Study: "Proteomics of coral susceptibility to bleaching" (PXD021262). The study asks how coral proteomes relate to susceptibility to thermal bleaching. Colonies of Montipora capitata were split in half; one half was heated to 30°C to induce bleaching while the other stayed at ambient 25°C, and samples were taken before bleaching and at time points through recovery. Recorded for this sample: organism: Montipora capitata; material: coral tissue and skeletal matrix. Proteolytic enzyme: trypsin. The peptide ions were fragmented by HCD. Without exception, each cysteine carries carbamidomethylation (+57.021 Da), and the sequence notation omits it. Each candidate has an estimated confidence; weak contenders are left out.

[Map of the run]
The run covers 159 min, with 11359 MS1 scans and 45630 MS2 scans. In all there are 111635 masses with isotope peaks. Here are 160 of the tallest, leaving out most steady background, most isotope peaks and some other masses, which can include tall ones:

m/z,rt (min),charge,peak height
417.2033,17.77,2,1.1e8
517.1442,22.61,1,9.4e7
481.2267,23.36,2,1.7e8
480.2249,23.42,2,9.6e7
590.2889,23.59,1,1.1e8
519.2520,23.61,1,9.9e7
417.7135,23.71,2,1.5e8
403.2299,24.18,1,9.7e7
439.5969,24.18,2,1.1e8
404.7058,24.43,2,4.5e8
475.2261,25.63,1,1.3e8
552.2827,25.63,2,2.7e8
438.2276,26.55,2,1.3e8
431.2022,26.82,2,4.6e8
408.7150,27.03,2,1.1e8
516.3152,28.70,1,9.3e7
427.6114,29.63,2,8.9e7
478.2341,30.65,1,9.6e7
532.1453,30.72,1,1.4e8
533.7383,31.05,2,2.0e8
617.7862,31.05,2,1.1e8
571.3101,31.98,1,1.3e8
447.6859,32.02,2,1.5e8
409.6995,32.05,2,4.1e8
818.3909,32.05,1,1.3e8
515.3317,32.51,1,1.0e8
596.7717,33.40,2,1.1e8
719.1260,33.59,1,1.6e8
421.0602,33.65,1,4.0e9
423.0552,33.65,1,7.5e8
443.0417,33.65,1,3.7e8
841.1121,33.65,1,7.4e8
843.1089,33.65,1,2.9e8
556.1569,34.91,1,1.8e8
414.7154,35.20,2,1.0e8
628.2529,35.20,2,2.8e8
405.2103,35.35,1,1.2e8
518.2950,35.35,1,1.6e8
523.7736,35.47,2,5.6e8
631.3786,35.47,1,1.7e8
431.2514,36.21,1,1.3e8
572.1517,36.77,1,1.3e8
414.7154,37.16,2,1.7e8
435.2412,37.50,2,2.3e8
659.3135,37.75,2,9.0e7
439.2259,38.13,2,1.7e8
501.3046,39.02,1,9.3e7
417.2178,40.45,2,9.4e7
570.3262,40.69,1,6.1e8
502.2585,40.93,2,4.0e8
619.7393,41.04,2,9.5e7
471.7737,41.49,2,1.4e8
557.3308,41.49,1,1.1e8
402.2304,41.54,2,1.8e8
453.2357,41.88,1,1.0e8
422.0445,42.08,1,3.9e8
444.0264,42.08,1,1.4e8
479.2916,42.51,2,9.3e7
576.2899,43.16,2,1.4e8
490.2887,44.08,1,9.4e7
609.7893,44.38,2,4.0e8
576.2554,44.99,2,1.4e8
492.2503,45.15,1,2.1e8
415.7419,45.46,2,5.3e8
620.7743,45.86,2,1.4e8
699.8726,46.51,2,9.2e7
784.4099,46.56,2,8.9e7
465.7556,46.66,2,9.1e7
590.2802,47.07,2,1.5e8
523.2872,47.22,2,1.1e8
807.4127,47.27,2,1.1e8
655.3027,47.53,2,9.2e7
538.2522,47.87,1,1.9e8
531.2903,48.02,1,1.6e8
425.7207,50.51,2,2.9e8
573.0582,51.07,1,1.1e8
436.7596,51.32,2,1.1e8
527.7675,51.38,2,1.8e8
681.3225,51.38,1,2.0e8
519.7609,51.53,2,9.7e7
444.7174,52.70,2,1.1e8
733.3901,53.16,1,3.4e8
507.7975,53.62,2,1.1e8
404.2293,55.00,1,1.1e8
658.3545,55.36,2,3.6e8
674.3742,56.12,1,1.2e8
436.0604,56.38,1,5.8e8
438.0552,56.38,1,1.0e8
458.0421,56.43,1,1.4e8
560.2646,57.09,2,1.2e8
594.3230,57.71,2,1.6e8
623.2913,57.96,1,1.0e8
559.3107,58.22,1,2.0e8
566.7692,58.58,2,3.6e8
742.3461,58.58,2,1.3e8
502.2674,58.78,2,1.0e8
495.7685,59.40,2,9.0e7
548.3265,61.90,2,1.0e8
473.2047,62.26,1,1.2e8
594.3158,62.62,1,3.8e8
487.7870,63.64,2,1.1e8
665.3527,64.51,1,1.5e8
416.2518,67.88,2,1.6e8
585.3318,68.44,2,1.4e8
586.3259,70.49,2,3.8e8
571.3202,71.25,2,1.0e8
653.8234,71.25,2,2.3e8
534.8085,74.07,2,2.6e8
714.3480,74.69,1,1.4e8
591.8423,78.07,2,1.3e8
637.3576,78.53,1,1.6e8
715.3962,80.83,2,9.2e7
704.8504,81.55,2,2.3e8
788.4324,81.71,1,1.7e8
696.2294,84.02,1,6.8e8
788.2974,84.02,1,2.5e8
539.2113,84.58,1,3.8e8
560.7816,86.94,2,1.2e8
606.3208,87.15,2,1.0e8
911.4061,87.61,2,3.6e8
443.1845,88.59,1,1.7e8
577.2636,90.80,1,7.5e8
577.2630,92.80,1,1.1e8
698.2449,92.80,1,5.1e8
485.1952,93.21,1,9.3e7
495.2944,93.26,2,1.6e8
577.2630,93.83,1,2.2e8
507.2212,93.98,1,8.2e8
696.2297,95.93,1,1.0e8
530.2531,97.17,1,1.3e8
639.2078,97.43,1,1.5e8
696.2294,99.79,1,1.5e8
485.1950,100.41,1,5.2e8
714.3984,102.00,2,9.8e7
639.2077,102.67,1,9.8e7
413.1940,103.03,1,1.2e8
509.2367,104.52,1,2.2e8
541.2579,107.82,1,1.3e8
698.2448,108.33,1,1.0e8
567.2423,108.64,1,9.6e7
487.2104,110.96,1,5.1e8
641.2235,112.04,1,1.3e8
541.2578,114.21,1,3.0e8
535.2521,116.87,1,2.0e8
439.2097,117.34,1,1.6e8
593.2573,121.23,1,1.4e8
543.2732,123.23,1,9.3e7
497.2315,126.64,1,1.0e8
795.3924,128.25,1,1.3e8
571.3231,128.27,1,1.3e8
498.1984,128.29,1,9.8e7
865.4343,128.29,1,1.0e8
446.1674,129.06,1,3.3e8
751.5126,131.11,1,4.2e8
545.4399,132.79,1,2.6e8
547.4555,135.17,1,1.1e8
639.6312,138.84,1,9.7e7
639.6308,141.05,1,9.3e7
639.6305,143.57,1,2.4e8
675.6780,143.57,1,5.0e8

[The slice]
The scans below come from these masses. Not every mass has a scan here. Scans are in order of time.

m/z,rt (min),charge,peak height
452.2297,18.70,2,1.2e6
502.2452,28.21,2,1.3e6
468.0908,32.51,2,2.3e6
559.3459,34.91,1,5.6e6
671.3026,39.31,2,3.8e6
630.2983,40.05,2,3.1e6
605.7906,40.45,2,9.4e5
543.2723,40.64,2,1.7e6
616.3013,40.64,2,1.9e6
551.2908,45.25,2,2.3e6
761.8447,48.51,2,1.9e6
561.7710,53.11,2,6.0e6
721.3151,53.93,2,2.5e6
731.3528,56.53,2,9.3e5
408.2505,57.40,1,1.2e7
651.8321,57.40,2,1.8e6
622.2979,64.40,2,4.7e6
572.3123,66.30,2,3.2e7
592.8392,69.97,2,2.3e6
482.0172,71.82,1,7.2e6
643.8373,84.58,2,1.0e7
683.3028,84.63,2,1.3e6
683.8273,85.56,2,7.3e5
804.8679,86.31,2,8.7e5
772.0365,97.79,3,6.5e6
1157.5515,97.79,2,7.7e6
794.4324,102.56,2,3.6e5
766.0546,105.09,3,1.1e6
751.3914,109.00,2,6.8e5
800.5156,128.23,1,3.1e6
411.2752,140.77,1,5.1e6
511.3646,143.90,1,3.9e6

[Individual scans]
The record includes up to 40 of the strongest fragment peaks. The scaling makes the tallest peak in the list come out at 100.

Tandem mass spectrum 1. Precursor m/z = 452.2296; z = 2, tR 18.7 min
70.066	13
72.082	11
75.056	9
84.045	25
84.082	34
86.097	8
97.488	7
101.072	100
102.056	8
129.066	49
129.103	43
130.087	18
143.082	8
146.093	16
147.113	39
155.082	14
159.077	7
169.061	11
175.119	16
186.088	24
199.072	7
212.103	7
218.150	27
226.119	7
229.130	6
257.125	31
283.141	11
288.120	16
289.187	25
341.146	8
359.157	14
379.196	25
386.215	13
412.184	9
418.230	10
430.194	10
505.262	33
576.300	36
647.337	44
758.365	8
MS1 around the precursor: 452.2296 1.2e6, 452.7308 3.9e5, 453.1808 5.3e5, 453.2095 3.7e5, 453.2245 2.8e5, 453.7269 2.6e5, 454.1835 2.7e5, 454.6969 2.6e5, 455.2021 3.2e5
Candidates, best first:
- AGQAASEAAK (high)
Interpreted peaks: y1 +K 147.113, y2 +A 218.150, y3 +A 289.187, y4 +E 418.230, y5 +S 505.262, y6 +A 576.300, y7 +A 647.337, b2 +AG 129.066, b3 +Q 257.125, y1-H2O 129.103, y1-NH3 130.087, y8-NH3 758.365, y8-H2O^2 379.196, a2 101.072, a3 229.130, internal AA 143.082, internal AS 159.077, internal GQ 186.088, internal ASE 288.120, internal AASE 359.157, immonium E-H2O 84.045, immonium K-NH3 84.082, immonium E 102.056

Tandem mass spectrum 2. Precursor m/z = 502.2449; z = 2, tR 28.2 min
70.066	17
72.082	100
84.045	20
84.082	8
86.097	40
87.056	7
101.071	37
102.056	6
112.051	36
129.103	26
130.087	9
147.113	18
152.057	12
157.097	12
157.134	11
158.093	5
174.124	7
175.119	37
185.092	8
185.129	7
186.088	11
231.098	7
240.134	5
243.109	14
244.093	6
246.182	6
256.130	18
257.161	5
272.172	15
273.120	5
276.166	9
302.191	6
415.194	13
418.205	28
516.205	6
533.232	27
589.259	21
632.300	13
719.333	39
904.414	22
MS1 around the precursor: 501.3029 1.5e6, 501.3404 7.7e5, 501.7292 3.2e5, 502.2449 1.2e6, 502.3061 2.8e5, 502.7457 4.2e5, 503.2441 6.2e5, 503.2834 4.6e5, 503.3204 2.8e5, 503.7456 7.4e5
Candidates, best first:
- VGQSVDQDR (high)
Interpreted peaks: y1 +R 175.119, y3 +QD 418.205, y4 +D 533.232, y5 +V 632.300, y6 +S 719.333, y8 +GQ 904.414, b2 +VG 157.097, y1-NH3 158.093, y2-NH3 273.120, y4-NH3 516.205, y7-H2O^2 415.194, a2 129.103, a3 257.161, internal GQ 186.088, internal DQ 244.093, immonium V 72.082, immonium Q-NH3 84.045, immonium Q 101.071

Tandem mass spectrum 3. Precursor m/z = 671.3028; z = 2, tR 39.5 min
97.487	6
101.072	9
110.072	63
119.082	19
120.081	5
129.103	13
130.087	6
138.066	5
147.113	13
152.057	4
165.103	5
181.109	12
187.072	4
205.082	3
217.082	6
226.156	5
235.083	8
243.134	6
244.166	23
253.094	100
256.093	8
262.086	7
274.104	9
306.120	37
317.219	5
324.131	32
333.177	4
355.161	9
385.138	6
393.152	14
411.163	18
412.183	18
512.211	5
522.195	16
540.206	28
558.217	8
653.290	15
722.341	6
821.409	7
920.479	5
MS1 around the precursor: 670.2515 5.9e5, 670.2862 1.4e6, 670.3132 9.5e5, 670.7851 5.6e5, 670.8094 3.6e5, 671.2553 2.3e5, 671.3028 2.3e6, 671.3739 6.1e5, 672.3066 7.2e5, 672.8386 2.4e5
Candidates, best first:
- DGTM[Oxidation]TVTASEGEK (low)
- SEGTM[Oxidation]WINMEK (very low)
Interpreted peaks (top candidate): y1 +K 147.113, y3 +GE 333.177, b3 +DGT 274.104, b5 +M[Oxidation]T 522.195, y1-H2O 129.103, y1-NH3 130.087, b3-H2O 256.093

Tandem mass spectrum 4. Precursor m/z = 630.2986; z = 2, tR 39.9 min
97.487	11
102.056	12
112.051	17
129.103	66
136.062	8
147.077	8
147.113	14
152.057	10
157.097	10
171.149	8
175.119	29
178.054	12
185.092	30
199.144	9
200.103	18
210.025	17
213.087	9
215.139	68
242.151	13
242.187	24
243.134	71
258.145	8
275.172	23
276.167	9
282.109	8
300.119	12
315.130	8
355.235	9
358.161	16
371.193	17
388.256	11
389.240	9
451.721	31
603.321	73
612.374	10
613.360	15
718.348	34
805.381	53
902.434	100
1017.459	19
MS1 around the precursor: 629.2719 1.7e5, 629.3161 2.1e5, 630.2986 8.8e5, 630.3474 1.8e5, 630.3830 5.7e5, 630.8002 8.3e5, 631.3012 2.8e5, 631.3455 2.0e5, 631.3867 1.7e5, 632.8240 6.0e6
Candidates, best first:
- LEDPSDGGNVTR (high)
Interpreted peaks: y1 +R 175.119, y2 +T 276.167, y6 603.321, y7 +D 718.348, y8 +S 805.381, y9 +P 902.434, y9^2 451.721, y10 +D 1017.459, b2 +LE 243.134, b3 +D 358.161, a2 215.139, internal PS-CO 157.097, internal PS 185.092, internal DP 213.087, internal DPS-H2O 282.109, internal DPS 300.119, immonium E 102.056

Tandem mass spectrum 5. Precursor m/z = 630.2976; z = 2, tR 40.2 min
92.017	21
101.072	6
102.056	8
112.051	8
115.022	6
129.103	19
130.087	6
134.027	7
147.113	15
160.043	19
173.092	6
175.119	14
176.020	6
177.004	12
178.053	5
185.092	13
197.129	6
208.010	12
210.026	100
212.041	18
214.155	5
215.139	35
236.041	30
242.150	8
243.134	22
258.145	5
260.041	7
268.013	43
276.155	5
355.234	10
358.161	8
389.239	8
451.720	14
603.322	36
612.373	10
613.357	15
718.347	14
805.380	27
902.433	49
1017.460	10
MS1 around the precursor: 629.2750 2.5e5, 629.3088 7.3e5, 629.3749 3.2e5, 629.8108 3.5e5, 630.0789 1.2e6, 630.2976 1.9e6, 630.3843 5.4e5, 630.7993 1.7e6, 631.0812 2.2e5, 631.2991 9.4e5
The same precursor as scan 4 and at about the same time. Recurring here: that scan's b3, y1, y6, y7, y8, y9, y9^2 and y10.
Candidates, best first:
- LEDPSDGGNVTR (high)
Interpreted peaks: y1 +R 175.119, y6 603.322, y7 +D 718.347, y8 +S 805.380, y9 +P 902.433, y9^2 451.720, y10 +D 1017.460, b2 +LE 243.134, b3 +D 358.161, a2 215.139, immonium E 102.056

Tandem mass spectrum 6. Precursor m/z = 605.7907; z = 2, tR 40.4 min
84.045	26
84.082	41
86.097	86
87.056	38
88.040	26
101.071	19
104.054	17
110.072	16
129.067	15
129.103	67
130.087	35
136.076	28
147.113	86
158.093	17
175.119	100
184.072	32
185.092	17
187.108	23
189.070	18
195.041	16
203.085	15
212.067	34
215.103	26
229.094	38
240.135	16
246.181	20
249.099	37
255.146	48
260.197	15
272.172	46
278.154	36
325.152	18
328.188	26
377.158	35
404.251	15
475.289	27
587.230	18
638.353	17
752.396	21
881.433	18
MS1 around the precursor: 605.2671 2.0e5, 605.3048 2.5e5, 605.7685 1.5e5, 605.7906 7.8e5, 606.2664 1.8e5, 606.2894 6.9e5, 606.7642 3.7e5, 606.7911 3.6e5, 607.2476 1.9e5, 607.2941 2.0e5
Candidates, best first:
- NNTENYAGTVK (high)
Interpreted peaks: y1 +K 147.113, y2 +V 246.181, y4 +GT 404.251, y5 +A 475.289, y6 +Y 638.353, y7 +N 752.396, y8 +E 881.433, b2 +NN 229.094, y1-H2O 129.103, y1-NH3 130.087, b2-NH3 212.067, a1 87.056, immonium E-H2O 84.045, immonium K-NH3 84.082, immonium Y 136.076

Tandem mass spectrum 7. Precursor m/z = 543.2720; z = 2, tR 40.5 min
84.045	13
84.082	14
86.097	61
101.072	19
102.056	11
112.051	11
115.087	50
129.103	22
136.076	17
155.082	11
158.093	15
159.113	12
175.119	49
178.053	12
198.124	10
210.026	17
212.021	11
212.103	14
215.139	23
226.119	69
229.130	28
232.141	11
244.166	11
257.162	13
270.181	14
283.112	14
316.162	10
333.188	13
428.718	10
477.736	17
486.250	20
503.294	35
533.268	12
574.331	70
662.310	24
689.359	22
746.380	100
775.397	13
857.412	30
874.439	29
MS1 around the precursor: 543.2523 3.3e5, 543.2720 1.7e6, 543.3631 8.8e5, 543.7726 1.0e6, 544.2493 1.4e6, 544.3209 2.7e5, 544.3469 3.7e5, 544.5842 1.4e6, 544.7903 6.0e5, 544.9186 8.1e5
Candidates, best first:
- GGPQGDAGLTGR (high)
Interpreted peaks: y1 +R 175.119, y2 +G 232.141, y3 +T 333.188, y5 +GL 503.294, y6 +A 574.331, y7 +D 689.359, y8 +G 746.380, y9 +Q 874.439, y10^2 +P 486.250, b3 +GGP 212.103, y1-NH3 158.093, y3-NH3 316.162, y9-NH3 857.412, y9-H2O^2 428.718, y10-NH3^2 477.736, internal GP 155.082, internal PQ-CO 198.124, internal LT 215.139, internal PQ 226.119, immonium Q-NH3 84.045, immonium L/I 86.097, immonium Q 101.072

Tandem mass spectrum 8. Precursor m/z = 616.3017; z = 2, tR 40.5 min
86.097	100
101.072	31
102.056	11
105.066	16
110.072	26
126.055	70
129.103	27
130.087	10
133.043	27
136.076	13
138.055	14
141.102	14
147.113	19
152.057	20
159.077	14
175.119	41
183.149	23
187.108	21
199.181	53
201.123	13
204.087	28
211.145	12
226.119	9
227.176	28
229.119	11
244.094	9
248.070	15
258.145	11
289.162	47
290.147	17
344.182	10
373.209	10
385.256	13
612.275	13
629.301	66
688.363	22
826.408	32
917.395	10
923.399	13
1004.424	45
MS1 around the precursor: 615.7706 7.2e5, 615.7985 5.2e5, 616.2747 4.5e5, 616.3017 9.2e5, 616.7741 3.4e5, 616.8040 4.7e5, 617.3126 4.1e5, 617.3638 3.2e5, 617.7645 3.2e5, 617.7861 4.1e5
Candidates, best first:
- LLSCQPQDNR selected as M+1 (high)
Interpreted peaks: y1 +R 175.119, y2 +N 289.162, y5 +PQD 629.301, y7 +CQ 917.395, y8 +S 1004.424, b2 +LL 227.176, y5-NH3 612.275, a2 199.181, internal LS 201.123, internal QP 226.119, internal QD 244.094, internal SC 248.070, immonium L/I 86.097, immonium Q 101.072, immonium C(cam) 133.043

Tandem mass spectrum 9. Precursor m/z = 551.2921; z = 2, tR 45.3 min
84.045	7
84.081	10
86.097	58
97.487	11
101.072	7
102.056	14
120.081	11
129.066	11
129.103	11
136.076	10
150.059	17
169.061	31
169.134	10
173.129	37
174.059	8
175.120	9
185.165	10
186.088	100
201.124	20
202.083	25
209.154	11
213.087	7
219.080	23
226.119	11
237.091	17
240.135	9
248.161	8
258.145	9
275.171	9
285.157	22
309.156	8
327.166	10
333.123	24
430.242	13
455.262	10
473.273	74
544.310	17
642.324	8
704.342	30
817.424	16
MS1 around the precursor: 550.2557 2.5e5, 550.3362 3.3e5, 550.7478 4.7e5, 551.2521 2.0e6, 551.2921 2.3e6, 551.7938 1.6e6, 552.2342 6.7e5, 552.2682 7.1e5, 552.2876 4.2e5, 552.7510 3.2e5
Candidates, best first:
- GQVICAPGATK (high)
Interpreted peaks: y2 +TK 248.161, y5 +PGA 473.273, y6 +A 544.310, y7 +C 704.342, y8 +I 817.424, b2 +GQ 186.088, b3 +V 285.157, y1-H2O 129.103, y5-H2O 455.262, b2-NH3 169.061, internal GA 129.066, internal APG 226.119, internal PGAT 327.166, immonium Q-NH3 84.045, immonium K-NH3 84.081, immonium L/I 86.097, immonium Q 101.072

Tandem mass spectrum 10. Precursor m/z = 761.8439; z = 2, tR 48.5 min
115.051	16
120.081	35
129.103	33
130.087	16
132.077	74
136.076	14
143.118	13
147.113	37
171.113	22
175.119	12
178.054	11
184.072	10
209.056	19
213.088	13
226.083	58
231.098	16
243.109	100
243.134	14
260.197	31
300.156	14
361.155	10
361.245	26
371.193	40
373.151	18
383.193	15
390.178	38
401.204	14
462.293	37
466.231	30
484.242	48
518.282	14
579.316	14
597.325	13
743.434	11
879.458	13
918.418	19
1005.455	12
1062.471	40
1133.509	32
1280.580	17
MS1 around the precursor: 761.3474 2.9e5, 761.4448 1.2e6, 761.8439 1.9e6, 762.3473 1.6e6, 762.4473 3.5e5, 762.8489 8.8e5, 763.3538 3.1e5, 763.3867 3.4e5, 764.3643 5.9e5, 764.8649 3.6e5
Candidates, best first:
- NQFAGSGNNDEELK (high)
Interpreted peaks: y1 +K 147.113, y2 +L 260.197, y4 +EE 518.282, y8 918.418, y9 +S 1005.455, y10 +G 1062.471, y11 +A 1133.509, y12 +F 1280.580, b2 +NQ 243.109, b3 +F 390.178, y1-H2O 129.103, y1-NH3 130.087, b2-NH3 226.083, b3-NH3 373.151, internal EL 243.134, immonium F 120.081

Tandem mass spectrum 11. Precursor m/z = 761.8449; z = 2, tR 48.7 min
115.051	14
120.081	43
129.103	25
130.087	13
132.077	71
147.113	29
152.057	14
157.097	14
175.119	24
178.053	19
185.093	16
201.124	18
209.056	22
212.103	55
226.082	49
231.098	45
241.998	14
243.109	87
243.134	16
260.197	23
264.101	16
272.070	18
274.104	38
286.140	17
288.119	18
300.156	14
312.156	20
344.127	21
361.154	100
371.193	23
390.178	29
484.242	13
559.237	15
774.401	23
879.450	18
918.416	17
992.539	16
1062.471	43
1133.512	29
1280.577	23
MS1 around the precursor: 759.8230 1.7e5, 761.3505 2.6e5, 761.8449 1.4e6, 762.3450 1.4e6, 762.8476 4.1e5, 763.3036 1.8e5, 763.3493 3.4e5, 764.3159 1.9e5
The same precursor as scan 10 and at about the same time. Shared peaks include that scan's b2, b3, y1, y2, y8, y10, y11 and y12.
Candidates, best first:
- NQFAGSGNNDEELK (fairly high)
Interpreted peaks: y1 +K 147.113, y2 +L 260.197, y8 918.416, y10 +GS 1062.471, y11 +A 1133.512, y12 +F 1280.577, b2 +NQ 243.109, b3 +F 390.178, y1-H2O 129.103, y1-NH3 130.087, b2-NH3 226.082, immonium F 120.081

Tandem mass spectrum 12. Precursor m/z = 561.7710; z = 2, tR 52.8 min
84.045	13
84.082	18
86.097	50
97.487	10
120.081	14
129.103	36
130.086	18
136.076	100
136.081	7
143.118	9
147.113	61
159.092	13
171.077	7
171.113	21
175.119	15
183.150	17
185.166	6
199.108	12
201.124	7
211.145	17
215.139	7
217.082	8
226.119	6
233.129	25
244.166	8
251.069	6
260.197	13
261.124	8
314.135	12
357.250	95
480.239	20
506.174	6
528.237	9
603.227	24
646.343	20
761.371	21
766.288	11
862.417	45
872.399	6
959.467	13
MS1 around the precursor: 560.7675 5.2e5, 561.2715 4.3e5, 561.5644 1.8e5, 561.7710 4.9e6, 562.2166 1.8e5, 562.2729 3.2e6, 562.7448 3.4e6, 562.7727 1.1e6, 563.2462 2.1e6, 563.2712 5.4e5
Candidates, best first:
- YPTDSSDPLK (high)
Interpreted peaks: y1 +K 147.113, y2 +L 260.197, y3 +P 357.250, y6 +SSD 646.343, y7 +D 761.371, y8 +T 862.417, y9 +P 959.467, y9^2 480.239, b2 +YP 261.124, b7 766.288, y1-H2O 129.103, y1-NH3 130.086, a2 233.129, internal PT-CO 171.113, internal PL-CO 183.150, internal PT 199.108, internal PL 211.145, internal TD 217.082, internal PTD 314.135, internal PTDSSD 603.227, immonium K-NH3 84.082, immonium L/I 86.097, immonium Y 136.076

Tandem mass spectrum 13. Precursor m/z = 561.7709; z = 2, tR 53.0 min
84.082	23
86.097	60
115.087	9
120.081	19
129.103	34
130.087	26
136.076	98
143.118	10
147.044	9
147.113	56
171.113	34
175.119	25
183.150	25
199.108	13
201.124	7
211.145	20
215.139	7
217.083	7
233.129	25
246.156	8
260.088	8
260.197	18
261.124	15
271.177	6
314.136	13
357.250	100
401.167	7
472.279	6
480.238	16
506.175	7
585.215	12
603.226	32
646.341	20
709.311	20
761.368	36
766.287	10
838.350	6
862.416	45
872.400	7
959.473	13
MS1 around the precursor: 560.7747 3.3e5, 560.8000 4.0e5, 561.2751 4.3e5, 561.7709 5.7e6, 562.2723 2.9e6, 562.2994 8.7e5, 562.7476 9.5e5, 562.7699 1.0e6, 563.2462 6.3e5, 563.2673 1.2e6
The same precursor as scan 12 and at about the same time. The peaks in common include scan 12's y1, y2, y3, y6, y7, y8, y9 and y9^2.
Candidates, best first:
- YPTDSSDPLK (high)
Interpreted peaks: y1 +K 147.113, y2 +L 260.197, y3 +P 357.250, y4 +D 472.279, y6 +SS 646.341, y7 +D 761.368, y8 +T 862.416, y9 +P 959.473, y9^2 480.238, b2 +YP 261.124, b7 766.287, y1-H2O 129.103, y1-NH3 130.087, a2 233.129, internal PT-CO 171.113, internal PL-CO 183.150, internal PT 199.108, internal PL 211.145, internal TD 217.083, internal PTD 314.136, internal PTDS 401.167, internal PTDSSD 603.226, immonium K-NH3 84.082, immonium L/I 86.097, immonium Y 136.076

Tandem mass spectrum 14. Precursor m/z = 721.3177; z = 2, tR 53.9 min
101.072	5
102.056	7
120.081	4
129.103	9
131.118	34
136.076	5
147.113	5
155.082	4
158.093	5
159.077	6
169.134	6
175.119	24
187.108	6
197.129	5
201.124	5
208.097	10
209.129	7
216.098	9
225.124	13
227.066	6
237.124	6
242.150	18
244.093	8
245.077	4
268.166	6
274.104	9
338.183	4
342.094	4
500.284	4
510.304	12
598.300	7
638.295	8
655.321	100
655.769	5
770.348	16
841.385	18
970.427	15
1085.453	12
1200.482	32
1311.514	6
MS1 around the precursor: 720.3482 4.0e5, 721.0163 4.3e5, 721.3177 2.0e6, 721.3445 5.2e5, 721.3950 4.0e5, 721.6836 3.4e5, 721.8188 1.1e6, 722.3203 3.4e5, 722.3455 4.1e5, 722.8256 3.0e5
Candidates, best first:
- LQDDEADGPYYR (high)
Interpreted peaks: y1 +R 175.119, y2 +Y 338.183, y4 +PY 598.300, y5 +G 655.321, y6 +D 770.348, y7 +A 841.385, y8 +E 970.427, y9 +D 1085.453, y10 +D 1200.482, b2 +LQ 242.150, y1-NH3 158.093, y5-NH3 638.295, y11-NH3 1311.514, y11-H2O^2 655.769, b2-NH3 225.124, internal GP 155.082, internal QD-CO 216.098, internal DE-H2O 227.066, internal QD 244.093, internal DE 245.077, immonium Q 101.072, immonium E 102.056, immonium Y 136.076

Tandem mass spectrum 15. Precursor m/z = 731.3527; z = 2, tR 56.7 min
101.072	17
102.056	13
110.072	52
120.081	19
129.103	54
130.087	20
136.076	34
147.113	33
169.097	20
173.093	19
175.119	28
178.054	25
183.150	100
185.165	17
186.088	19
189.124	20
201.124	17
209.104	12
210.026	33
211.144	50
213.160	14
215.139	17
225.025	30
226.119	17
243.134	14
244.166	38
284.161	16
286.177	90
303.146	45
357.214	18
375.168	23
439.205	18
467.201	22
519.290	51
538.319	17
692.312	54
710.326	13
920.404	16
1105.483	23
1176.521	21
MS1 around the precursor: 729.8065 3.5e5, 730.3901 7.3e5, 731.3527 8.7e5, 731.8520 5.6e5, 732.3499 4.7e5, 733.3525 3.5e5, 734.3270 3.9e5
Candidates, best first:
- ANSGHPGAPMGQAPIG (fairly high)
Interpreted peaks: y2 +IG 189.124, y3 +P 286.177, y4 +A 357.214, b2 +AN 186.088, b5 +SGH 467.201, b8 +PGA 692.312, b10 +PM 920.404, b12 +GQ 1105.483, b13 +A 1176.521, a5 439.205, internal PGA 226.119, immonium Q 101.072, immonium H 110.072

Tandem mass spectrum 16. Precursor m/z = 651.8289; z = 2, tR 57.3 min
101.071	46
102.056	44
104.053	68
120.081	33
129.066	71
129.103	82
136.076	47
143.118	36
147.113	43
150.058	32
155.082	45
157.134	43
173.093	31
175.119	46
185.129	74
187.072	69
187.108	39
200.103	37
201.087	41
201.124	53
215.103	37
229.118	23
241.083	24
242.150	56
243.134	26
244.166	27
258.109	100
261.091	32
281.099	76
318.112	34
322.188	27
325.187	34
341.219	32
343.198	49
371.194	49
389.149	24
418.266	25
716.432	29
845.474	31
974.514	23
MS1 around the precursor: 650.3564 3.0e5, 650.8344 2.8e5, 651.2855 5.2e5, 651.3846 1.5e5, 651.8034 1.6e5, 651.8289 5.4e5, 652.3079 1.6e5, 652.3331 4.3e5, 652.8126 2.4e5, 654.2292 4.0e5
Candidates, best first:
- AGAEEEGLQSAIK (fairly high)
Interpreted peaks: y1 +K 147.113, y4 +SAI 418.266, y7 +GLQ 716.432, y8 +E 845.474, y9 +E 974.514, b2 +AG 129.066, b3 +A 200.103, y1-H2O 129.103, a2 101.071, immonium E 102.056

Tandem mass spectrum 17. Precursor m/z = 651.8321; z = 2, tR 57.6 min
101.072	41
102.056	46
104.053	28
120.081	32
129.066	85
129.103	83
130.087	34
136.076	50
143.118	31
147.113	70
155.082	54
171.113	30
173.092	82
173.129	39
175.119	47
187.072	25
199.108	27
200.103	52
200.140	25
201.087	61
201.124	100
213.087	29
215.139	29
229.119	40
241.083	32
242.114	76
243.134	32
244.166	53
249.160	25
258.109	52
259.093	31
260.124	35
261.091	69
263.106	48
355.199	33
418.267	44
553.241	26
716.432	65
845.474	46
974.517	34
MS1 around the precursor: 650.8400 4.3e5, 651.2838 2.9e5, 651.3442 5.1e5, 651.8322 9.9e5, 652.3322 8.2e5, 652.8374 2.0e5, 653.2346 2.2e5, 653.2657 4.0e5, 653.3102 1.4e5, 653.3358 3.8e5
The same precursor as scan 16 and at about the same time. Shared peaks include that scan's b2, b3, y1, y4, y7, y8 and y9.
Candidates, best first:
- AGAEEEGLQSAIK (high)
Interpreted peaks: y1 +K 147.113, y4 +SAI 418.267, y7 +GLQ 716.432, y8 +E 845.474, y9 +E 974.517, b2 +AG 129.066, b3 +A 200.103, y1-H2O 129.103, y1-NH3 130.087, a2 101.072, internal GAE 258.109, immonium E 102.056

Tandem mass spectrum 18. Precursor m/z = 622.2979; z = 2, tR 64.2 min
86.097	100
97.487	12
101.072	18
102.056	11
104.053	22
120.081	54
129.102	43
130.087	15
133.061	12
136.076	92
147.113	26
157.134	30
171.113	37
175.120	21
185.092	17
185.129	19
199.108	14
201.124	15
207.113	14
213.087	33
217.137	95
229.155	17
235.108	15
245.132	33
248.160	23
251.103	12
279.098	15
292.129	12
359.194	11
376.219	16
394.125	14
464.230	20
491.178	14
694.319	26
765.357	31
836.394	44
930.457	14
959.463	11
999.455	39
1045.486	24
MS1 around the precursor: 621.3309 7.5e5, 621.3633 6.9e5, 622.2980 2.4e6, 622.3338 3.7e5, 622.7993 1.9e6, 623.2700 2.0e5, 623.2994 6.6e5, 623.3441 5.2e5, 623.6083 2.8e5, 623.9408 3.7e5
Candidates, best first:
- TPDYDYLQTK (high)
Interpreted peaks: y1 +K 147.113, y2 +T 248.160, y3 +Q 376.219, y7 930.457, y8 +D 1045.486, b2 +TP 199.108, y1-H2O 129.102, y1-NH3 130.087, y3-NH3 359.194, a2 171.113, internal DYD 394.125, internal PDYD 491.178, immonium L/I 86.097, immonium Q 101.072, immonium Y 136.076

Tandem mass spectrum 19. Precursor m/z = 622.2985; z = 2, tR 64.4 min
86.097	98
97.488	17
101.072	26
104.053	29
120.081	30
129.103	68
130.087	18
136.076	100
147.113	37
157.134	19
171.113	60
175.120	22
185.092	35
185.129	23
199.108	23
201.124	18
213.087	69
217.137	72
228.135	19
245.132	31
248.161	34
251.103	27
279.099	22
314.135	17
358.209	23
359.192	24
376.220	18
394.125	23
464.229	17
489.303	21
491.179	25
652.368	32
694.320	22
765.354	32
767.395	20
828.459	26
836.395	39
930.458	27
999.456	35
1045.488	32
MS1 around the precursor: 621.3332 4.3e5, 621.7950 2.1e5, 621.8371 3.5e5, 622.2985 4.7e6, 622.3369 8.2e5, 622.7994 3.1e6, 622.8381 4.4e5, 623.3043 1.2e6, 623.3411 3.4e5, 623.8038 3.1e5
Same precursor as scan 18 and at about the same time. The peaks in common include that scan's b2, y1, y2, y3, y7 and y8.
Candidates, best first:
- TPDYDYLQTK (high)
Interpreted peaks: y1 +K 147.113, y2 +T 248.161, y3 +Q 376.220, y4 +L 489.303, y5 +Y 652.368, y6 +D 767.395, y7 +Y 930.458, y8 +D 1045.488, b2 +TP 199.108, b3 +D 314.135, y1-H2O 129.103, y1-NH3 130.087, y3-H2O 358.209, y3-NH3 359.192, a2 171.113, internal PD-CO 185.092, internal PD 213.087, internal DY-CO 251.103, internal DY 279.099, internal DYD 394.125, internal PDYD 491.179, immonium L/I 86.097, immonium Q 101.072, immonium Y 136.076

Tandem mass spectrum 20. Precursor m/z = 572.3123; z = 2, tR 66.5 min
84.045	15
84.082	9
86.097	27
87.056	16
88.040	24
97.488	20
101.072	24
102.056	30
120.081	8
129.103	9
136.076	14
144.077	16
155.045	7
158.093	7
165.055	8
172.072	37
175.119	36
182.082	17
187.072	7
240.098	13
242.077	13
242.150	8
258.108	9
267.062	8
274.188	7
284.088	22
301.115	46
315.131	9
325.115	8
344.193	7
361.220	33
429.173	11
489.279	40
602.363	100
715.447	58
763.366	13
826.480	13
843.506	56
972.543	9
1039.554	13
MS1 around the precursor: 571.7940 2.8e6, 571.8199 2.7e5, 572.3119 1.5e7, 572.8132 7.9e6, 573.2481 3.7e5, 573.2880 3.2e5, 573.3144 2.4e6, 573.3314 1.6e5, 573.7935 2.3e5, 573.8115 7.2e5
Candidates, best first:
- EGNQITINVR (high)
Interpreted peaks: y1 +R 175.119, y2 +V 274.188, y5 +TIN 602.363, y6 +I 715.447, y7 +Q 843.506, b2 +EG 187.072, b3 +N 301.115, b4 +Q 429.173, y1-NH3 158.093, y7-NH3 826.480, b3-NH3 284.088, a1 102.056, internal GN-CO 144.077, internal GN 172.072, internal QI 242.150, immonium E-H2O 84.045, immonium L/I 86.097, immonium N 87.056, immonium Q 101.072

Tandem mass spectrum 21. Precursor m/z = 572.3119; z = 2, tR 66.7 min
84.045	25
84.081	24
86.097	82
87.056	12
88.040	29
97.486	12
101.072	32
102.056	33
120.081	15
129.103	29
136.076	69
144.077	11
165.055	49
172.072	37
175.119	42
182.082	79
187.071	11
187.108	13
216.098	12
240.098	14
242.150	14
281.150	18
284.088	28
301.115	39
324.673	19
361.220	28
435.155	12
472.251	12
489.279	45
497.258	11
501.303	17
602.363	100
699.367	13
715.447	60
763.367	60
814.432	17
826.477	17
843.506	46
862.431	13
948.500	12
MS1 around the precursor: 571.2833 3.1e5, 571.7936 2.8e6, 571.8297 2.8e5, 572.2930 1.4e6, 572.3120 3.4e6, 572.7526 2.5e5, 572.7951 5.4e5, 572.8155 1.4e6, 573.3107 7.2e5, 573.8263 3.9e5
Same precursor as scan 20 and at about the same time. Recurring here: that scan's b2, b3, y1, y5, y6 and y7.
Candidates, best first:
- EGNQITINVR (fairly high)
- EGNQIITNVR (very low)
Interpreted peaks (top candidate): y1 +R 175.119, y5 602.363, y6 +I 715.447, y7 +Q 843.506, b2 +EG 187.071, b3 +N 301.115, y7-NH3 826.477, b3-NH3 284.088, a1 102.056, immonium E-H2O 84.045, immonium L/I 86.097, immonium N 87.056, immonium Q 101.072

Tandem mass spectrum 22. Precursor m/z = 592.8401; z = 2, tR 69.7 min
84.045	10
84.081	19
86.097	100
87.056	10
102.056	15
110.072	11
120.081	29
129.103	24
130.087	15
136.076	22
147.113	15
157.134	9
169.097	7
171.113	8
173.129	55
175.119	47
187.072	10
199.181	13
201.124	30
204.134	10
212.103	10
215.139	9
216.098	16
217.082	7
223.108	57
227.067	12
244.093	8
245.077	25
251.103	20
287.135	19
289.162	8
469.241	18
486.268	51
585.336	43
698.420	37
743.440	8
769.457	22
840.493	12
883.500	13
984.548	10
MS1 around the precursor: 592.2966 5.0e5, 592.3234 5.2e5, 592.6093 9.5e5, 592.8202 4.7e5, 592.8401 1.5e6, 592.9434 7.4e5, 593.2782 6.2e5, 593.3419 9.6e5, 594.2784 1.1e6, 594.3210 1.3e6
Candidates, best first:
- SLTNAIVPVDR (high)
Interpreted peaks: y1 +R 175.119, y4 +PVD 486.268, y5 +V 585.336, y6 +I 698.420, y7 +A 769.457, y8 +N 883.500, y9 +T 984.548, b2 +SL 201.124, b5-H2O 469.241, a2 173.129, internal LT 215.139, internal TN 216.098, internal TNA 287.135, immonium L/I 86.097, immonium N 87.056

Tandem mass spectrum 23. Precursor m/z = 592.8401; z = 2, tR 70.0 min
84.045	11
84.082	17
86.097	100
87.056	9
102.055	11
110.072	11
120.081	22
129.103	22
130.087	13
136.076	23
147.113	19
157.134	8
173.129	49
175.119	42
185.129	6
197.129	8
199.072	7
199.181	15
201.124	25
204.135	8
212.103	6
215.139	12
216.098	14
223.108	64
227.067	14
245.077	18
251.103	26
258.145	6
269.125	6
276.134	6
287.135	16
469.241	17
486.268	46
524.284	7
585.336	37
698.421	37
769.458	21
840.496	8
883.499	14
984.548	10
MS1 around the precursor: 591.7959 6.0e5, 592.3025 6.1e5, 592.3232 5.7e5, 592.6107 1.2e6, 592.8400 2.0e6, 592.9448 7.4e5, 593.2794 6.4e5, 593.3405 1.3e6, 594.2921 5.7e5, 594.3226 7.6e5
The same precursor as scan 22 and at about the same time. Recurring here: scan 22's b2, y1, y4, y5, y6, y7, y8 and y9.
Candidates, best first:
- SLTNAIVPVDR (high)
Interpreted peaks: y1 +R 175.119, y4 +PVD 486.268, y5 +V 585.336, y6 +I 698.421, y7 +A 769.458, y8 +N 883.499, y9 +T 984.548, b2 +SL 201.124, b5-H2O 469.241, a2 173.129, internal AI-CO 157.134, internal AI 185.129, internal VP 197.129, internal LT 215.139, internal TN 216.098, internal TNA-H2O 269.125, internal TNA 287.135, immonium L/I 86.097, immonium N 87.056

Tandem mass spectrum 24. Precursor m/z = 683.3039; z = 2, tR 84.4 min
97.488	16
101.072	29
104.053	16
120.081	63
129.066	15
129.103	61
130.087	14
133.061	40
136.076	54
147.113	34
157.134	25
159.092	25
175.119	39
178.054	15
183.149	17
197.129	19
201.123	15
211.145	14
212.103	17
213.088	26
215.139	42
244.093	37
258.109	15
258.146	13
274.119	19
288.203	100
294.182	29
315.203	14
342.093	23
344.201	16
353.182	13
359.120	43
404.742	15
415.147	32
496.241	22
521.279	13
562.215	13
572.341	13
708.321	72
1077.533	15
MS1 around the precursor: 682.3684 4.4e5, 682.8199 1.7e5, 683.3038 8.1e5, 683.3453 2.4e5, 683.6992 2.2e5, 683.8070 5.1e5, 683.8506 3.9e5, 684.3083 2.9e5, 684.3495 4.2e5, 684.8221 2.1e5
Candidates, best first:
- DQDWIPDSDFK (high)
Interpreted peaks: y1 +K 147.113, y2 +F 294.182, y4 +SD 496.241, y6 +PD 708.321, b2 +DQ 244.093, b3 +D 359.120, y1-H2O 129.103, y1-NH3 130.087, b3-NH3 342.093, internal PDSD 415.147, internal PDSDF 562.215, immonium Q 101.072, immonium F 120.081, immonium W 159.092

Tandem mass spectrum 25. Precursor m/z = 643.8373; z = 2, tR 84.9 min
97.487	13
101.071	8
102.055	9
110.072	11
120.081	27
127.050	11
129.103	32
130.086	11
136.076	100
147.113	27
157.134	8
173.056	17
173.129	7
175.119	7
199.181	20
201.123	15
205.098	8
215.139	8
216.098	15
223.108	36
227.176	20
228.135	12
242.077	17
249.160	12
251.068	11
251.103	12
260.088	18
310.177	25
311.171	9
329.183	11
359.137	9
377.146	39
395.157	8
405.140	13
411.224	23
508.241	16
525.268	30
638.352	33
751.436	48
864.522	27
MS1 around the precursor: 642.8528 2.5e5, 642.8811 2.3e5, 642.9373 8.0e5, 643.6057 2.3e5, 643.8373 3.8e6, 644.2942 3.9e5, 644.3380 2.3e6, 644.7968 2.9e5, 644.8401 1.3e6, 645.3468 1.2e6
Candidates, best first:
- GDSYIILNTYK (high)
Interpreted peaks: y1 +K 147.113, y2 +Y 310.177, y3 +T 411.224, y4 +N 525.268, y5 +L 638.352, y6 +I 751.436, y7 +I 864.522, b2 +GD 173.056, b3 +S 260.088, y1-H2O 129.103, y1-NH3 130.086, y4-NH3 508.241, b3-H2O 242.077, b4-H2O 405.140, internal II-CO 199.181, internal NT 216.098, internal SY-CO 223.108, internal II 227.176, internal LN 228.135, internal SY 251.103, internal LNT-H2O 311.171, internal LNT 329.183, immonium Y 136.076

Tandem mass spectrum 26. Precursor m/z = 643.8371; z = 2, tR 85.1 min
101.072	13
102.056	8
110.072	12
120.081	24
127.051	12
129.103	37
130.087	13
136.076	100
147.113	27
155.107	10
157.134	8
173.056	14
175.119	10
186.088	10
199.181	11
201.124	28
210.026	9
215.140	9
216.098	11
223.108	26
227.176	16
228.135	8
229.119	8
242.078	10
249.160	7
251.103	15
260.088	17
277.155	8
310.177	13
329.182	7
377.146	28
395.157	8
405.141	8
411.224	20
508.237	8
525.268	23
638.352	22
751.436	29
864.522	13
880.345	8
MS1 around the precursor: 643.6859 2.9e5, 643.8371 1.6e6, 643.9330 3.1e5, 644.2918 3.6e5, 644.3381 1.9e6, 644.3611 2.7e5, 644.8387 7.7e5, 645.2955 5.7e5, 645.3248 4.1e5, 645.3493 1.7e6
Same precursor as scan 25 and at about the same time. Recurring here: scan 25's b3, y1, y2, y3, y4, y5, y6 and y7.
Candidates, best first:
- GDSYIILNTYK (high)
Interpreted peaks: y1 +K 147.113, y2 +Y 310.177, y3 +T 411.224, y4 +N 525.268, y5 +L 638.352, y6 +I 751.436, y7 +I 864.522, b2 +GD 173.056, b3 +S 260.088, y1-H2O 129.103, y1-NH3 130.087, y4-NH3 508.237, b3-H2O 242.078, b4-H2O 405.141, internal II-CO 199.181, internal NT 216.098, internal SY-CO 223.108, internal II 227.176, internal LN 228.135, internal YI-CO 249.160, internal SY 251.103, internal YI 277.155, internal LNT 329.182, immonium Y 136.076

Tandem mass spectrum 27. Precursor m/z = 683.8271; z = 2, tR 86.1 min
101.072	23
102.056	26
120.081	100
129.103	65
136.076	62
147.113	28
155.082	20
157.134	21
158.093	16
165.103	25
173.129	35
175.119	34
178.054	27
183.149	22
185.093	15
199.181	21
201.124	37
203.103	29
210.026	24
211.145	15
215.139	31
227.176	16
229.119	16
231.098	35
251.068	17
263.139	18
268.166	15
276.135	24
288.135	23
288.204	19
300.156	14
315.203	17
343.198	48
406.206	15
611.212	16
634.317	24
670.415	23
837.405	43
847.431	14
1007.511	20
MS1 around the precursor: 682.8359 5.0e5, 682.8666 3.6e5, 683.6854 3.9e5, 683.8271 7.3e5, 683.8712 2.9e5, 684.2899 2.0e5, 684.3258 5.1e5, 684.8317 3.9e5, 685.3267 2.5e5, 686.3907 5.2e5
Candidates, best first:
- TEEGLGFNVMGGR (medium)
Interpreted peaks: y1 +R 175.119, y8 837.405, y10 +GL 1007.511, b2 +TE 231.098, y1-NH3 158.093, a2 203.103, internal EGL 300.156, immonium E 102.056, immonium F 120.081

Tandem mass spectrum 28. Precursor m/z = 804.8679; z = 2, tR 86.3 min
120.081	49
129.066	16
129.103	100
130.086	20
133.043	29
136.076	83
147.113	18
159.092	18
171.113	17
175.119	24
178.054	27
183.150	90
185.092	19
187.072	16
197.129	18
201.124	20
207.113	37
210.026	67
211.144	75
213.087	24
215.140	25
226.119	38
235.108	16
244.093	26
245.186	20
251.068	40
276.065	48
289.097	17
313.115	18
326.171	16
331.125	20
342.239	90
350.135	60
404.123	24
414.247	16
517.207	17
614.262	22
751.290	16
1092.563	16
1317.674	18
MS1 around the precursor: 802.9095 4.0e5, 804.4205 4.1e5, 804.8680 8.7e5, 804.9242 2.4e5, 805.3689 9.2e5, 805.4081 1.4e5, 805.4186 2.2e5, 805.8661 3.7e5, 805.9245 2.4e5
Candidates, best first:
- AYDASNEIGACDPLL (medium)
Interpreted peaks: y2 +LL 245.186, y3 +P 342.239, b2 +AY 235.108, b3 +D 350.135, b7 751.290, a2 207.113, internal GAC 289.097, internal SNE-H2O 313.115, internal DPL 326.171, internal SNE 331.125, internal GACD 404.123, immonium C(cam) 133.043, immonium Y 136.076

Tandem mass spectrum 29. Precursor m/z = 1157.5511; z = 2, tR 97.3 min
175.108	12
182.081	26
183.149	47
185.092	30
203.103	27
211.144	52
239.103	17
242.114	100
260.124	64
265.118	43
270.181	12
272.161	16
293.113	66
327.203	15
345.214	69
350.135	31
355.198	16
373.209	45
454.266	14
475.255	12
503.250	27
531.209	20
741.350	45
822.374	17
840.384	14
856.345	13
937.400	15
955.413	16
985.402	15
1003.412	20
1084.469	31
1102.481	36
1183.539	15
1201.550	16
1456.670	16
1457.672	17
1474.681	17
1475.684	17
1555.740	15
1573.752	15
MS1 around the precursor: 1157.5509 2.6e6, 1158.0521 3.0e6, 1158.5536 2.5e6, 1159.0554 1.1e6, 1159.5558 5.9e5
Candidates, best first:
- TTGIVFDSGDGVSHTVPIYEGY (fairly high)
Interpreted peaks: y1 +Y 182.081, y2 +G 239.103, y4 +YE 531.209, y6 +PI 741.350, b2 +TT 203.103, b3 +G 260.124, b4 +I 373.209, b15 1474.681, b16 +V 1573.752, y3-H2O 350.135, y14-H2O 1475.684, b2-H2O 185.092, b3-H2O 242.114, b4-H2O 355.198, b5-H2O 454.266, b15-H2O 1456.670, b16-H2O 1555.740, a2 175.108, a4 345.214, internal PI-CO 183.149, internal PI 211.144, internal YE-CO 265.118, internal GIV 270.181, internal TGI 272.161, internal YE 293.113, internal IVFD 475.255, internal PIYE 503.250, b15-H2O+i 1457.672

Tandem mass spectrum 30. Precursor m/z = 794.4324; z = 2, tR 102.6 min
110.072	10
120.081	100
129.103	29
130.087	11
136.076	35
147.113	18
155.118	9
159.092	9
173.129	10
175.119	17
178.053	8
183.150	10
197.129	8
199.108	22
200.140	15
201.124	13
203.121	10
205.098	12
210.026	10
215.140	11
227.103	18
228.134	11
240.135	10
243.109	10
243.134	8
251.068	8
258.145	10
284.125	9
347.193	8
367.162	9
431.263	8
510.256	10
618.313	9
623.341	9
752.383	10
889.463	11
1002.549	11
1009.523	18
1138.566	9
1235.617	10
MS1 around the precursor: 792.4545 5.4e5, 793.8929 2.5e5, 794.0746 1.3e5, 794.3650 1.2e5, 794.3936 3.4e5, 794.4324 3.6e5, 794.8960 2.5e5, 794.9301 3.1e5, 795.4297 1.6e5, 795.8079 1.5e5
Candidates, best first:
- VMNQLLTEIDGVGAK (fairly high)
Interpreted peaks: y1 +K 147.113, y5 431.263, y9 889.463, y10 +L 1002.549, y1-H2O 129.103, y1-NH3 130.087, y2-H2O 200.140, y2-NH3 201.124, y3-NH3 258.145, a2 203.121

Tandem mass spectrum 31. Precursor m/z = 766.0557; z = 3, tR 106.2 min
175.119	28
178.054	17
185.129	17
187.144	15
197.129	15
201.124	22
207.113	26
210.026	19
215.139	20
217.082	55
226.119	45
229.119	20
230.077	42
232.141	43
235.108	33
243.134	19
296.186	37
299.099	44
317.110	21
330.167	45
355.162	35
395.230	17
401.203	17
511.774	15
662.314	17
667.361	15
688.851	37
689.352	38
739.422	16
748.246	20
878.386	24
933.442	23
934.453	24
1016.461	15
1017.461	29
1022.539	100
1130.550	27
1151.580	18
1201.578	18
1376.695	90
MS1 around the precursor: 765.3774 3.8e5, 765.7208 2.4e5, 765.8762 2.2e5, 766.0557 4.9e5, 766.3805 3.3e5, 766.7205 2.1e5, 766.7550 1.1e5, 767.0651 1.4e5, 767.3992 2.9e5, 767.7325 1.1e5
Candidates, best first:
- DNSLGVSFVPEEPGEHQISVR (fairly high)
Interpreted peaks: y1 +R 175.119, y6 739.422, y9 +PGE 1022.539, y9^2 511.774, y10 +E 1151.580, b2 +DN 230.077, b3 +S 317.110, b3-H2O 299.099

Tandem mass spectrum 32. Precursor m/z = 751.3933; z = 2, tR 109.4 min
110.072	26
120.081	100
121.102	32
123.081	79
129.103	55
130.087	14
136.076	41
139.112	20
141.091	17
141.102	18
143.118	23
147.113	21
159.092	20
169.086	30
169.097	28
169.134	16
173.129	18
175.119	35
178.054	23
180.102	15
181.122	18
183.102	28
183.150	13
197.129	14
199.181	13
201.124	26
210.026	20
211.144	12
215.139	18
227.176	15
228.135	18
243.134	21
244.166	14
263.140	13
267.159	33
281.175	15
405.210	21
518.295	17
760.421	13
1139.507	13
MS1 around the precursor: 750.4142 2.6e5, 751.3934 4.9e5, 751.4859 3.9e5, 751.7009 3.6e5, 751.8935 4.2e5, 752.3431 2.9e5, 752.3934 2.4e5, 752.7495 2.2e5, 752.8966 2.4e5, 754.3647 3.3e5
Candidates, best first:
- VGDEDLLEIIGNSK (fairly high)
Interpreted peaks: y1 +K 147.113, y4 +GNS 405.210, y5 +I 518.295, y7 +EI 760.421, y1-NH3 130.087, a2 129.103

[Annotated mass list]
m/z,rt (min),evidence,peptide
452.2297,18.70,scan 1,AGQAASEAAK
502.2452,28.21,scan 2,VGQSVDQDR
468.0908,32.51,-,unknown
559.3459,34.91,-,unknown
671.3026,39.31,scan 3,DGTM[Oxidation]TVTASEGEK (only a guess)
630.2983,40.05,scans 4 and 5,LEDPSDGGNVTR
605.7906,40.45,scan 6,NNTENYAGTVK
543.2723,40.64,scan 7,GGPQGDAGLTGR
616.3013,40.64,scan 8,LLSCQPQDNR selected as M+1
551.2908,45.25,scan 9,GQVICAPGATK
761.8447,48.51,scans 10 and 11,NQFAGSGNNDEELK
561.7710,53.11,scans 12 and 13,YPTDSSDPLK
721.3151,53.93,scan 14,LQDDEADGPYYR
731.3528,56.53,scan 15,ANSGHPGAPMGQAPIG
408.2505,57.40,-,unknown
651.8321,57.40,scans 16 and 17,AGAEEEGLQSAIK
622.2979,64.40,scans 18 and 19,TPDYDYLQTK
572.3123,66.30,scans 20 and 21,EGNQITINVR
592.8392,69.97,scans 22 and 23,SLTNAIVPVDR
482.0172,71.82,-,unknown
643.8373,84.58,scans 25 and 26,GDSYIILNTYK
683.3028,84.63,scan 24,DQDWIPDSDFK
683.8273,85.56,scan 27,TEEGLGFNVMGGR (uncertain)
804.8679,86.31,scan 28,AYDASNEIGACDPLL (uncertain)
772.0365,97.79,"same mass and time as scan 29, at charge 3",TTGIVFDSGDGVSHTVPIYEGY
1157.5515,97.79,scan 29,TTGIVFDSGDGVSHTVPIYEGY
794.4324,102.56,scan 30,VMNQLLTEIDGVGAK
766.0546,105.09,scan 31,DNSLGVSFVPEEPGEHQISVR
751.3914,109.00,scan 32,VGDEDLLEIIGNSK
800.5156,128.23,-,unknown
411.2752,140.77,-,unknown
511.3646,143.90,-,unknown